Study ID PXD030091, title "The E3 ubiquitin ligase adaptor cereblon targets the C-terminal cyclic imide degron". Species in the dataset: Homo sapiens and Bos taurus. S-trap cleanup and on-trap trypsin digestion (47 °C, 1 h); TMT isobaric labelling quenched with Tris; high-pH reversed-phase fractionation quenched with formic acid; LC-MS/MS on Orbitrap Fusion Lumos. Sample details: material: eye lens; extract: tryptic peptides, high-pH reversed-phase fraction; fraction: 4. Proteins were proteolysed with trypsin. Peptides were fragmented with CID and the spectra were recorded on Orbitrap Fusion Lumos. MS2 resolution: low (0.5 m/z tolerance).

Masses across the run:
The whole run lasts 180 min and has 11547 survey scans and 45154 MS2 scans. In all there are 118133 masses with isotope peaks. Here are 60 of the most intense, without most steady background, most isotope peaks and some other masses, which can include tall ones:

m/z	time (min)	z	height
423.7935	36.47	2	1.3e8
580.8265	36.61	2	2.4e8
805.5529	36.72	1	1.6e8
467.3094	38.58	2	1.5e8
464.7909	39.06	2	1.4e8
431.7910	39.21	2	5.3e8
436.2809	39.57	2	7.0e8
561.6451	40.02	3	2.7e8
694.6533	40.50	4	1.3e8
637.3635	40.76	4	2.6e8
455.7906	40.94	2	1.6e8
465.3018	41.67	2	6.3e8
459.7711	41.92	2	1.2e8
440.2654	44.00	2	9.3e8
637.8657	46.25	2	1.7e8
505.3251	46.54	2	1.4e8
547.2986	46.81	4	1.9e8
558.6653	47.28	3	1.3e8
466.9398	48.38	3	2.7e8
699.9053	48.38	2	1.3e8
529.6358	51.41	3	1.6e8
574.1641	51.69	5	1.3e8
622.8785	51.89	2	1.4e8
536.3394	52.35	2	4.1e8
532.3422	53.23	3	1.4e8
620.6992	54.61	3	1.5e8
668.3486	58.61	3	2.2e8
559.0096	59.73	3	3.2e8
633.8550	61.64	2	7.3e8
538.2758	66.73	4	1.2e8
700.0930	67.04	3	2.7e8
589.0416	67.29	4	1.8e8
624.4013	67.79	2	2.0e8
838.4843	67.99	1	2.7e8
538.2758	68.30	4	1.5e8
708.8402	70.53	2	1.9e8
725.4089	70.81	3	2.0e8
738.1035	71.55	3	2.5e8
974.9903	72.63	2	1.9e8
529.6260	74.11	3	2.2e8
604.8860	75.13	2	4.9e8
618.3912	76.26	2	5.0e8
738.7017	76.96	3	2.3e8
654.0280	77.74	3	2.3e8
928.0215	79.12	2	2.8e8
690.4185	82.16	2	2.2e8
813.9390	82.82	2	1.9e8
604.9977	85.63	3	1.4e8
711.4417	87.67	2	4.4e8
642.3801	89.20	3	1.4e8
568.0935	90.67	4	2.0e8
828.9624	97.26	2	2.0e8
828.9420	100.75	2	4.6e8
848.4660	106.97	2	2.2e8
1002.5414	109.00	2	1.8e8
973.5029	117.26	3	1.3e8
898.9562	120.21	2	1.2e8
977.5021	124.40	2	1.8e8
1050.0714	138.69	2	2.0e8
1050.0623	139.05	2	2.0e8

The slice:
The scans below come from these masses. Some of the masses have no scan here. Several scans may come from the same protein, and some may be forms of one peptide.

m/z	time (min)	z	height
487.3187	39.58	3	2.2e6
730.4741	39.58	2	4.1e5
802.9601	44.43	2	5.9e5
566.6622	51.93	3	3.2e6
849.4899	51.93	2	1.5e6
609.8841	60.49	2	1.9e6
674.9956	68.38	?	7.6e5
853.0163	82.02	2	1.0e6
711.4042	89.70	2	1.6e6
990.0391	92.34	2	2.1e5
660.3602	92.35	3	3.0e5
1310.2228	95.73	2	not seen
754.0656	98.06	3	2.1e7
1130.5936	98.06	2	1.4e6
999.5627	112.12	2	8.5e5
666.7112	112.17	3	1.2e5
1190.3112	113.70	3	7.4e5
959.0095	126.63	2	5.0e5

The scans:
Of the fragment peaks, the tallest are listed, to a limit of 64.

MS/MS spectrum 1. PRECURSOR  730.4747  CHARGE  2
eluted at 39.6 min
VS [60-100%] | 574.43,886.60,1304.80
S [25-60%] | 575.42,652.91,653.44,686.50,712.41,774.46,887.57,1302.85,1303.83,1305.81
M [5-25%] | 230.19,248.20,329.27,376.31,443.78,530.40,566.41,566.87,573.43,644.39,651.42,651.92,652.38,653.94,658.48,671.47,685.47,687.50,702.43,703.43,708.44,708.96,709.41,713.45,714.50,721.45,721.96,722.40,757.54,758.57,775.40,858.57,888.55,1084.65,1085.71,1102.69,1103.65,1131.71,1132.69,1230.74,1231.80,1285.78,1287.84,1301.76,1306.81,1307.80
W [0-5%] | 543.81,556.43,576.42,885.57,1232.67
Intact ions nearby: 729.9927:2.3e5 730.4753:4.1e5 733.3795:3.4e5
Peak annotations: 886.60 (b4), 574.43 (y3), 686.50 (b2), 887.57 (b4 M+1), 575.42 (y3 M+1), 774.46 (y5), 566.41 (y6^2+), 376.31 (y1), 1131.71 (y6), 757.54 (b3), 687.50 (b2 M+1), 703.43 (y4), 858.57 (a4), 721.45 (precursor-18^2+), 685.47 (y4-18), 329.27 (b1), 1084.65 (b6), 1132.69 (y6 M+1), 775.40 (y5 M+1), 758.57 (b3 M+1), 1085.71 (b6 M+1), 443.78 (b4^2+), 658.48 (a2), 556.43 (y3-18)
Best match: [TMT6plex]-VK[TMT6plex]AEPTK[TMT6plex]
Confidence in the match: 0.98
From: Phosphoglycerate kinase 1 (PGK1, Q3T0P6)

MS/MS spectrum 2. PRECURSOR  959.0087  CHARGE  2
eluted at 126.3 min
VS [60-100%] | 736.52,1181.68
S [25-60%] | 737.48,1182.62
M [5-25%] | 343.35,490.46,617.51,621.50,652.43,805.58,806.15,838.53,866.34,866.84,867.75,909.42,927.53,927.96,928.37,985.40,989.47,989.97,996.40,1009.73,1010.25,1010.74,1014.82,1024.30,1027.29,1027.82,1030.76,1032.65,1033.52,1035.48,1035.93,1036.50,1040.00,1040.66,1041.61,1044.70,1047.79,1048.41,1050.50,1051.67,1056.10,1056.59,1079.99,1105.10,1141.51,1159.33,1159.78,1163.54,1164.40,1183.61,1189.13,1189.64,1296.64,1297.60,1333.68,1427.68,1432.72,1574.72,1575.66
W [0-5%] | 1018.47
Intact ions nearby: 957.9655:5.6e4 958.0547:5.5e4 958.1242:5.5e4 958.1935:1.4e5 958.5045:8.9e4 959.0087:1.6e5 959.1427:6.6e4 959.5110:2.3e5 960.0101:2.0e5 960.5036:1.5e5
Peak annotations: 1181.68 (y10), 736.52 (b4 or y6-18), 1182.62 (y10 M+1), 1296.64 (y11), 490.46 (b2), 1163.54 (b8), 1050.50 (b7), 1574.72 (y13), 1297.60 (y11 M+1), 621.50 (b3), 1427.68 (y12), 343.35 (b1), 1164.40 (b8 M+1), 1333.68 (b10), 1575.66 (y13 M+1), 1032.65 (b7-18), 1432.72 (b11), 1051.67 (b7 M+1)
Best match: [TMT6plex]-LFMDGQEIAVVYFR
Confidence in the match: 0.99
From: Glutathione synthetase (GSS, Q5EAC2)

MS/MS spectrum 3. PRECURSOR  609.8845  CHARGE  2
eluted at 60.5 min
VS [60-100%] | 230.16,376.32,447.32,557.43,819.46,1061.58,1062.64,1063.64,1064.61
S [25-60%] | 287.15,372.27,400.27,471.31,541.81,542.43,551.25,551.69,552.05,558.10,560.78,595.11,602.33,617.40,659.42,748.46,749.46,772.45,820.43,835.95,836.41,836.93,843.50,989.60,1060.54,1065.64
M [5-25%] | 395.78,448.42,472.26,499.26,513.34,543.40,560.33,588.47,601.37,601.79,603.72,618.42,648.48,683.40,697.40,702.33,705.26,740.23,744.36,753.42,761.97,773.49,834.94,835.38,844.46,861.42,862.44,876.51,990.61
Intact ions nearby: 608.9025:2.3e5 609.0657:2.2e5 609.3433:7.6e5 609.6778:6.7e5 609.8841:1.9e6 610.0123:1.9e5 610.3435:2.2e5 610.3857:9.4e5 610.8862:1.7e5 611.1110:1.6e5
Peak annotations: 447.32 (y2), 819.46 (y6), 376.32 (y1), 471.31 (b3), 748.46 (y5), 659.42 (b5), 400.27 (b2), 542.43 (y3-18), 843.50 (b7), 772.45 (b6), 287.15 (b1), 602.33 (b4), 749.46 (y5 M+1), 372.27 (a2), 617.40 (y4), 820.43 (y6 M+1), 844.46 (b7 M+1), 560.33 (y3), 472.26 (b3 M+1), 773.49 (b6 M+1), 448.42 (y2 M+1)
Best match: [TMT6plex]-GLAMGIAK[TMT6plex]
Confidence in the match: 0.99
From: Glutathione synthetase (GSS, Q5EAC2)

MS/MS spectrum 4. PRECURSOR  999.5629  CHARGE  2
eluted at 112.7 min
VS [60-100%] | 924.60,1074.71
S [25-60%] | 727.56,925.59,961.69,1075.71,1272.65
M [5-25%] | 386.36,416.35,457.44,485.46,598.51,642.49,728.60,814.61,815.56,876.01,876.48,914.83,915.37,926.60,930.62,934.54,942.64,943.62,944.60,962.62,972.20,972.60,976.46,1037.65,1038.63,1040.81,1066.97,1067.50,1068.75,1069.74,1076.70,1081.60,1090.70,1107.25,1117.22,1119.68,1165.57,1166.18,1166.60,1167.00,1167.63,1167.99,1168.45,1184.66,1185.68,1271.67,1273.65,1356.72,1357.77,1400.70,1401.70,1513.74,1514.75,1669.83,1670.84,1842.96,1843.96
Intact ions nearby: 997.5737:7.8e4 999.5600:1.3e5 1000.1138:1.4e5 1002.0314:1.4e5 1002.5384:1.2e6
Peak annotations: 924.60 (y9), 1074.71 (b8), 925.59 (y9 M+1), 1075.71 (b8 M+1), 961.69 (b7), 727.56 (b5), 1037.65 (y10), 1271.67 (y12), 943.62 (b7-18), 962.62 (b7 M+1), 1038.63 (y10 M+1), 814.61 (b6), 485.46 (b3), 598.51 (b4), 642.49 (y6), 1356.72 (b11), 1357.77 (b11 M+1), 1400.70 (y13), 1184.66 (y11), 944.60 (b7-18 M+1), 728.60 (b5 M+1), 815.56 (b6 M+1), 386.36 (b2), 457.44 (a3), 416.35 (y4)
Best match: [TMT6plex]-VGVLESFLPGQPEAVAR
Confidence in the match: 0.99
From: Glutathione synthetase (GSS, Q5EAC2)

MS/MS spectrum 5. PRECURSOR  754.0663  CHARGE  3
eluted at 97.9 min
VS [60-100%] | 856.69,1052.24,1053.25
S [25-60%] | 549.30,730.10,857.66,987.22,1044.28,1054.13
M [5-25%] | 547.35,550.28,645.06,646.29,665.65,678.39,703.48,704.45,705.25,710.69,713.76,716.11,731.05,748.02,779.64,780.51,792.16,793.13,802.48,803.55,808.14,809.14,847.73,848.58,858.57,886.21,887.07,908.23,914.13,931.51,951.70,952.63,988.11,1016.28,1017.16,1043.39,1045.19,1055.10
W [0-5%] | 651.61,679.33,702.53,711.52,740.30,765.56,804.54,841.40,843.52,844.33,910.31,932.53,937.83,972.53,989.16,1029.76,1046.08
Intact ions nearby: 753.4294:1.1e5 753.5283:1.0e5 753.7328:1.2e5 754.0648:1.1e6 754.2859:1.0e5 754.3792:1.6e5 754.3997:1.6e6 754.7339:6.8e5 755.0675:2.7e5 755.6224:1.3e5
Peak annotations: 856.69 (y13^2+), 549.30 (b3), 987.22 (b14^2+), 730.10 (b8^2+), 792.16 (y12^2+), 886.21 (b12^2+), 779.64 (b9^2+), 951.70 (b13^2+), 808.14 (b10^2+), 665.65 (b7^2+), 703.48 (y7), 802.48 (y8), 550.28 (b3 M+1), 678.39 (b4), 914.13 (y14^2+), 645.06 (y10^2+), 931.51 (y9), 803.55 (y8 M+1), 704.45 (y7 M+1), 547.35 (y5), 841.40 (b5), 972.53 (b6), 932.53 (y9 M+1), 679.33 (b4 M+1)
Best match: [TMT6plex]-GFDEYMK[TMT6plex]EVGVGMALR
Confidence in the match: 0.99
From: Fatty acid-binding protein 5 (FABP5, P55052)

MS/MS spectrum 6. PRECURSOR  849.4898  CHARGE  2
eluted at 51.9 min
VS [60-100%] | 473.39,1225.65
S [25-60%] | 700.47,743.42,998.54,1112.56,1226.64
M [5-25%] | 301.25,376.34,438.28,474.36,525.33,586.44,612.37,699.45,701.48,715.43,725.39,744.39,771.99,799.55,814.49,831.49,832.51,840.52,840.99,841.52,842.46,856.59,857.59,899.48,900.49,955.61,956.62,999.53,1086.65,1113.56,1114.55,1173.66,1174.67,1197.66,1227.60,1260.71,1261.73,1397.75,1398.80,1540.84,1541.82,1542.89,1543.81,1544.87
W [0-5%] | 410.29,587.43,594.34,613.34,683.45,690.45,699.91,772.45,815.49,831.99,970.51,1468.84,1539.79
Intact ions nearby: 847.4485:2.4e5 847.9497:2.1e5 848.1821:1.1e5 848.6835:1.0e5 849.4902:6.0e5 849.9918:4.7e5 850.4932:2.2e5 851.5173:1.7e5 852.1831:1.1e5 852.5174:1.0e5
Peak annotations: 473.39 (y2), 1225.65 (b10), 743.42 (b5), 700.47 (y4), 1112.56 (b9), 998.54 (b8), 1226.64 (b10 M+1), 955.61 (y7), 856.59 (y6), 474.36 (y2 M+1), 1260.71 (y10), 899.48 (b7), 1113.56 (b9 M+1), 1173.66 (y9), 586.44 (y3), 376.34 (y1), 744.39 (b5 M+1), 699.45 (y11^2+), 999.53 (b8 M+1), 1086.65 (y8), 1397.75 (y11), 612.37 (b4), 438.28 (b2), 840.52 (precursor-18^2+), 842.46 (b6), 799.55 (y5), 701.48 (y4 M+1), 525.33 (b3), 814.49 (a6), 1261.73 (y10 M+1), 301.25 (b1), 956.62 (y7 M+1), 857.59 (y6 M+1), 1197.66 (a10), 715.43 (a5), 725.39 (b5-18), 1398.80 (y11 M+1), 1174.67 (y9 M+1), 900.49 (b7 M+1), 594.34 (b4-18), 970.51 (a8), 690.45 (y11-18^2+), 410.29 (a2), 683.45 (y4-17), 613.34 (b4 M+1)
Best match: [TMT6plex]-AHSSMVGVNLPK[TMT6plex]
Confidence in the match: 0.99
From: Phosphoglycerate kinase 1 (PGK1, Q3T0P6)

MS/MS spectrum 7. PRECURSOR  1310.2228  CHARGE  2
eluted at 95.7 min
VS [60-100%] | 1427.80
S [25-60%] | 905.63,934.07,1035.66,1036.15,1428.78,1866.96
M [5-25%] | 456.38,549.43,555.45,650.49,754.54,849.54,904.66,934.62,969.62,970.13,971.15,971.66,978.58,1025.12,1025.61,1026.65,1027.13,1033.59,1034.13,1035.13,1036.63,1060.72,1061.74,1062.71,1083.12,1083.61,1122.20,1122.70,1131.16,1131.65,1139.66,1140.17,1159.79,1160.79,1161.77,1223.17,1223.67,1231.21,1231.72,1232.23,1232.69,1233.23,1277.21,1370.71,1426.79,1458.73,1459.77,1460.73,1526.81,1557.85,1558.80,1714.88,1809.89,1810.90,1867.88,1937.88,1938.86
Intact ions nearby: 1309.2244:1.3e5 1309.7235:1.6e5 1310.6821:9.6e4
Peak annotations: 1060.72 (y8), 1159.79 (y9), 549.43 (b3), 904.66 (y6), 1458.73 (b8), 650.49 (a4), 1557.85 (b9)
Best match: [TMT6plex]-GFDEYMK[TMT6plex]EVGVGMALRK[TMT6plex] with an M+2 precursor
Confidence in the match: 0.65
From: Fatty acid-binding protein 5 (FABP5, P55052), if the peptide is right

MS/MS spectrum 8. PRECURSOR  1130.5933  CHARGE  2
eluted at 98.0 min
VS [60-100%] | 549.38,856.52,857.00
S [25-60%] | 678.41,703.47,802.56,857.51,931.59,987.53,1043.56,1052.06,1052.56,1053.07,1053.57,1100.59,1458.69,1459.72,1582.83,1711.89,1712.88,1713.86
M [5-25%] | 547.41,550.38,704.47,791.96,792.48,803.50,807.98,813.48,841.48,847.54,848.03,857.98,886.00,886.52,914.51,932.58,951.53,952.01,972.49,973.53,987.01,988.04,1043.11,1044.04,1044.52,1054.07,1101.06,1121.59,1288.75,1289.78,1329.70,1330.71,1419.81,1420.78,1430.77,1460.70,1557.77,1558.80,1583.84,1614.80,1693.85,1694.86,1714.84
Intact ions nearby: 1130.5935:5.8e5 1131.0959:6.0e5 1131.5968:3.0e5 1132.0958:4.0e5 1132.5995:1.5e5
Same neutral mass as scan 5, in a different charge state and at about the same time. The peaks in common include that scan's b5, b6, y5, y7, y8, y9, y12^2+ and y13^2+.
Peak annotations: 856.52 (y13^2+), 549.38 (b3), 802.56 (y8), 1711.89 (y13), 1458.69 (b8), 1712.88 (y13 M+1), 703.47 (y7), 1043.56 (b15^2+), 931.59 (y9), 1582.83 (y12), 1459.72 (b8 M+1), 678.41 (b4), 1557.77 (b9), 1288.75 (y10), 791.96 (y12^2+), 1329.70 (b7), 803.50 (y8 M+1), 1419.81 (y11), 1583.84 (y12 M+1), 841.48 (b5), 972.49 (b6), 1558.80 (b9 M+1), 550.38 (b3 M+1), 547.41 (y5), 1289.78 (y10 M+1), 1614.80 (b10), 1330.71 (b7 M+1), 1420.78 (y11 M+1), 932.58 (y9 M+1), 704.47 (y7 M+1), 973.53 (b6 M+1), 1430.77 (a8), 1121.59 (precursor-18^2+), 813.48 (a5), 1693.85 (y13-18)
Best match: [TMT6plex]-GFDEYMK[TMT6plex]EVGVGMALR
Confidence in the match: 0.99
From: Fatty acid-binding protein 5 (FABP5, P55052)

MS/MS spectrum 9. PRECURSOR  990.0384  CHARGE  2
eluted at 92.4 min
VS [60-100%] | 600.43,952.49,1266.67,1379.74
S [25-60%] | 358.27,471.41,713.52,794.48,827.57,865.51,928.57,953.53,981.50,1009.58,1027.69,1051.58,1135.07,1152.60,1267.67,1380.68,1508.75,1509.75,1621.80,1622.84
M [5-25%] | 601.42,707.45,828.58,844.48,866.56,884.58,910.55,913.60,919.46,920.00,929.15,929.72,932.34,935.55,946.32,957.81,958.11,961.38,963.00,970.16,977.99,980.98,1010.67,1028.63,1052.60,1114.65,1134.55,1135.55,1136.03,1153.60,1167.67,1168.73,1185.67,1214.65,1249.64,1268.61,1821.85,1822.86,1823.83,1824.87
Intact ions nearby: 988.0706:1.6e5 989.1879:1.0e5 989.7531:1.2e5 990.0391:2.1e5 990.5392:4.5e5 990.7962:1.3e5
Peak annotations: 600.43 (b3), 1266.67 (y13), 952.49 (y10), 1379.74 (y14), 1508.75 (y15), 1267.67 (y13 M+1), 713.52 (b4), 1621.80 (y16), 827.57 (b5), 928.57 (b6), 358.27 (b1), 1380.68 (y14 M+1), 1152.60 (y12), 1027.69 (b7), 1622.84 (y16 M+1), 1051.58 (y11), 953.53 (y10 M+1), 471.41 (b2), 1009.58 (b7-18), 794.48 (y8), 1509.75 (y15 M+1), 865.51 (y9), 1134.55 (y12-18), 1167.67 (b9-18), 910.55 (b6-18), 1114.65 (b8), 1249.64 (y13-17), 1028.63 (b7 M+1), 601.42 (b3 M+1), 707.45 (y7), 1153.60 (y12 M+1), 980.98 (precursor-18^2+), 1185.67 (b9), 1052.60 (y11 M+1), 828.58 (b5 M+1), 1168.73 (b9-18 M+1), 935.55 (y10-17), 866.56 (y9 M+1)
Best match: [TMT6plex]-QIEINTVSASFGGLASR
Confidence in the match: 0.99
From: Glutathione synthetase (GSS, Q5EAC2)

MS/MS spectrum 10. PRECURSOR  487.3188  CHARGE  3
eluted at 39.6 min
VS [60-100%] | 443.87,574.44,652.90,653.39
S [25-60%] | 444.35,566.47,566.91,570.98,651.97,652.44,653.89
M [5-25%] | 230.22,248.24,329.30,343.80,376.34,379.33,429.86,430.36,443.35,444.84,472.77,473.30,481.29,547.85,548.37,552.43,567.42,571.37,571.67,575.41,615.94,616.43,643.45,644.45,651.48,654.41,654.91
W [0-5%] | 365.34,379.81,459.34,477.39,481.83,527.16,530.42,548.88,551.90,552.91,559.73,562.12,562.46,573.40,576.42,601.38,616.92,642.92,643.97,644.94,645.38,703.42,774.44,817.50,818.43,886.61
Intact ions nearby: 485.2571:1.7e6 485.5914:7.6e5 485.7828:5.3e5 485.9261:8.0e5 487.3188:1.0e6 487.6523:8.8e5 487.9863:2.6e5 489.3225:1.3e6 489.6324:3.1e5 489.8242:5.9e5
The same neutral mass as scan 1, in a different charge state and at about the same time. Recurring here: scan 1's b1, b4, b4^2+, y1, y3, y4, y5 and y6^2+.
Peak annotations: 443.87 (b4^2+), 574.44 (y3), 566.47 (y6^2+), 575.41 (y3 M+1), 376.34 (y1), 379.33 (b3^2+ or y5-17^2+), 481.29 (precursor-18^3+), 329.30 (b1), 774.44 (y5), 886.61 (b4), 703.42 (y4), 477.39 (y2), 459.34 (y2-18)
Best match: [TMT6plex]-VK[TMT6plex]AEPTK[TMT6plex]
Confidence in the match: 0.99
From: Phosphoglycerate kinase 1 (PGK1, Q3T0P6)

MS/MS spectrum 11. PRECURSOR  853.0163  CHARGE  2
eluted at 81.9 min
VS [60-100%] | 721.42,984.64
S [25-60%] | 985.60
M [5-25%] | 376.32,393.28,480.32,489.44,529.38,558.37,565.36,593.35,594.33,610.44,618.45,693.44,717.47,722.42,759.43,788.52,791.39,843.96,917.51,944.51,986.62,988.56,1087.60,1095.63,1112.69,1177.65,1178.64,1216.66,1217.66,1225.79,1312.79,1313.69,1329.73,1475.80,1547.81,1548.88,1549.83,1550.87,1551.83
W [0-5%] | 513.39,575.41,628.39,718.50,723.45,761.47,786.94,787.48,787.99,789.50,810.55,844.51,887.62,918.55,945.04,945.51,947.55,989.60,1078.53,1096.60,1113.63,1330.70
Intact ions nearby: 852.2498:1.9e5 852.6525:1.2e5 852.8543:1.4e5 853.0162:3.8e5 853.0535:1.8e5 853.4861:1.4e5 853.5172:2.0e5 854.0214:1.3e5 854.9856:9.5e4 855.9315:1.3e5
Peak annotations: 984.64 (y7), 721.42 (b4), 985.60 (y7 M+1), 722.42 (b4 M+1), 593.35 (b3), 788.52 (y5), 489.44 (y2), 618.45 (y3), 1312.79 (y10), 1112.69 (y8), 1216.66 (b9), 717.47 (y4), 376.32 (y1), 917.51 (b6), 480.32 (b2), 988.56 (b7), 693.44 (a4), 1087.60 (b8), 1095.63 (y8-17), 393.28 (b1), 1225.79 (y9), 1313.69 (y10 M+1), 1217.66 (b9 M+1), 1329.73 (b10), 565.36 (a3), 594.33 (b3 M+1), 789.50 (y5 M+1), 887.62 (y6), 1096.60 (y8-17 M+1), 1330.70 (b10 M+1), 918.55 (b6 M+1), 989.60 (b7 M+1), 575.41 (b3-18), 1113.63 (y8 M+1), 718.50 (y4 M+1)
Best match: [TMT6plex]-YSLQPVAVELK[TMT6plex]
Confidence in the match: 0.99
From: Phosphoglycerate kinase 1 (PGK1, Q3T0P6)

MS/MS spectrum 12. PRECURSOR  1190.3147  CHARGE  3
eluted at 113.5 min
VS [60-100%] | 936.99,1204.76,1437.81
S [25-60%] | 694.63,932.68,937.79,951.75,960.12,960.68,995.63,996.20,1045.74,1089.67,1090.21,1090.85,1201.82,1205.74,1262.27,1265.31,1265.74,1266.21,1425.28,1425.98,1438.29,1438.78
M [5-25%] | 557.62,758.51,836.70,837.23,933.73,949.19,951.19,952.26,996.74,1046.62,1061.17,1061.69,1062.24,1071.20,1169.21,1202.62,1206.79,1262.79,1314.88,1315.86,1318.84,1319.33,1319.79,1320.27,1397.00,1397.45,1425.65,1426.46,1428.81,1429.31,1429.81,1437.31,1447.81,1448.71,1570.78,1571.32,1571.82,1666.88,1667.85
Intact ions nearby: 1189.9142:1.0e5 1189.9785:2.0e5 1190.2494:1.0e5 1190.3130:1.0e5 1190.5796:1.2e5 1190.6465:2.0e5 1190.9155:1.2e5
Peak annotations: nothing assigned
Best match: none found

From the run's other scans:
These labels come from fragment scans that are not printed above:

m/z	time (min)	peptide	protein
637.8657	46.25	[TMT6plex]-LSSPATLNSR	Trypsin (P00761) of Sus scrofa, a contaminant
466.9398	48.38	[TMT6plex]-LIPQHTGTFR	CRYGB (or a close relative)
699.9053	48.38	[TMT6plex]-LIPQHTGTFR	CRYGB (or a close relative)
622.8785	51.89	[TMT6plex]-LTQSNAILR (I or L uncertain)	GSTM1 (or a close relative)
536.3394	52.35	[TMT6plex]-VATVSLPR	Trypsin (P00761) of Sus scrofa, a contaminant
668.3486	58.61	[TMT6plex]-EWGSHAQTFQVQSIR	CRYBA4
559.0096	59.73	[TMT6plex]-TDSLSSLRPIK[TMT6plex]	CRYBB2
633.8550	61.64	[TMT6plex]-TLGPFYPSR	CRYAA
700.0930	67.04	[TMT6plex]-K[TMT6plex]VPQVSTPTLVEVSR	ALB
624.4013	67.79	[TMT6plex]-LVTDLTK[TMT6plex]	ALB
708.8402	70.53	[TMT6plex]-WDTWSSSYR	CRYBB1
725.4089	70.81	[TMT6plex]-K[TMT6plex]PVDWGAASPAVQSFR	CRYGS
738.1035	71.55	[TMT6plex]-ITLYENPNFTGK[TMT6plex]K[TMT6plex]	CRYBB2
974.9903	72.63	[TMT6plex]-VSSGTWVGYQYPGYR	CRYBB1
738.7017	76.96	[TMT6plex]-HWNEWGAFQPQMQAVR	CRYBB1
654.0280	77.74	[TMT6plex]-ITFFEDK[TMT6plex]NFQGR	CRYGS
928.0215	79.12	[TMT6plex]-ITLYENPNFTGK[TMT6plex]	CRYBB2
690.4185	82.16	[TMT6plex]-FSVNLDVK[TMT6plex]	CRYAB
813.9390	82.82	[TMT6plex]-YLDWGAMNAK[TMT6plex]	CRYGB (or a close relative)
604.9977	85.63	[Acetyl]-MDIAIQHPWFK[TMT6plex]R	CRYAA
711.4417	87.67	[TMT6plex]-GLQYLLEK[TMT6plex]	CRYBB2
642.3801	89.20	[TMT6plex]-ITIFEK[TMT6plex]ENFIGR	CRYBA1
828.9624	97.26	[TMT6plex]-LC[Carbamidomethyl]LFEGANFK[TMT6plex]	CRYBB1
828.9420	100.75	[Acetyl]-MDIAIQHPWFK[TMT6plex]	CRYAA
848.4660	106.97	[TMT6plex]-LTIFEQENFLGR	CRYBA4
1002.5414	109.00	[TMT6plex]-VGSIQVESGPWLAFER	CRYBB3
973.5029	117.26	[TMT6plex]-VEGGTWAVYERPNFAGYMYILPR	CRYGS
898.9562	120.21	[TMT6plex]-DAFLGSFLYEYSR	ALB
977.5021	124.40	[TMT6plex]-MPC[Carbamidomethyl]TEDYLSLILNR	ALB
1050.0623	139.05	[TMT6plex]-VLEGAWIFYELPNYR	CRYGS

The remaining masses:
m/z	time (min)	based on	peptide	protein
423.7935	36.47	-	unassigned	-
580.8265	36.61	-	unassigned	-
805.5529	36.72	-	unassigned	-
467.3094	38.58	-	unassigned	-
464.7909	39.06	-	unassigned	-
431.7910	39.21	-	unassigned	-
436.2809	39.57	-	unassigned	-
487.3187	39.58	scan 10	[TMT6plex]-VK[TMT6plex]AEPTK[TMT6plex]	PGK1
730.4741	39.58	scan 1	[TMT6plex]-VK[TMT6plex]AEPTK[TMT6plex]	PGK1
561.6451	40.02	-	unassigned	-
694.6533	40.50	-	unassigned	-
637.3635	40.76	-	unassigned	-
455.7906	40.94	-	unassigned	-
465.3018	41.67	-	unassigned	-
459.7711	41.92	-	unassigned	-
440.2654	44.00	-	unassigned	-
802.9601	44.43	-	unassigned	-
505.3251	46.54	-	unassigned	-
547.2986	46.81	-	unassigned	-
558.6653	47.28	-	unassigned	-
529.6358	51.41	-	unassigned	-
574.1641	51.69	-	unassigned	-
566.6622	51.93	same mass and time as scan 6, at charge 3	[TMT6plex]-AHSSMVGVNLPK[TMT6plex]	PGK1
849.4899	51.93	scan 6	[TMT6plex]-AHSSMVGVNLPK[TMT6plex]	PGK1
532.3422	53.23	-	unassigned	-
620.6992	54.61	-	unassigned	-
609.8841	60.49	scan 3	[TMT6plex]-GLAMGIAK[TMT6plex]	GSS
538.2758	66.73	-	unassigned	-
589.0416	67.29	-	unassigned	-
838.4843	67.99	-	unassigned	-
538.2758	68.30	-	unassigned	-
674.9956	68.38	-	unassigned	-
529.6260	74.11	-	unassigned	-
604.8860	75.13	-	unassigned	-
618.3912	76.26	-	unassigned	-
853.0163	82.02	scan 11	[TMT6plex]-YSLQPVAVELK[TMT6plex]	PGK1
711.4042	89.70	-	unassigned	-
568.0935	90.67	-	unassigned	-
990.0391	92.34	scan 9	[TMT6plex]-QIEINTVSASFGGLASR	GSS
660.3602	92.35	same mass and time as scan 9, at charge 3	[TMT6plex]-QIEINTVSASFGGLASR	GSS
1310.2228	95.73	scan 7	[TMT6plex]-GFDEYMK[TMT6plex]EVGVGMALRK[TMT6plex] with an M+2 precursor (uncertain)	FABP5, if the peptide is right
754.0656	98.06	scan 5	[TMT6plex]-GFDEYMK[TMT6plex]EVGVGMALR	FABP5
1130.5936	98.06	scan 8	[TMT6plex]-GFDEYMK[TMT6plex]EVGVGMALR	FABP5
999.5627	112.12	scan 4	[TMT6plex]-VGVLESFLPGQPEAVAR	GSS
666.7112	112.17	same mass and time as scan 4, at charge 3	[TMT6plex]-VGVLESFLPGQPEAVAR	GSS
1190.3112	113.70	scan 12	unassigned	-
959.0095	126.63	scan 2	[TMT6plex]-LFMDGQEIAVVYFR	GSS
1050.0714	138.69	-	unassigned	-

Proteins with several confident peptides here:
- Scans 1, 6, 10 and 11: 3 peptides of Phosphoglycerate kinase 1 (PGK1, Q3T0P6). These scans cover residues 76-86, 140-146 and 172-183 of its 417 residues.
- Scans 2, 3, 4 and 9: 4 peptides of Glutathione synthetase (GSS, Q5EAC2). These scans cover residues 142-158, 187-194, 254-267 and 314-330 of its 474 residues.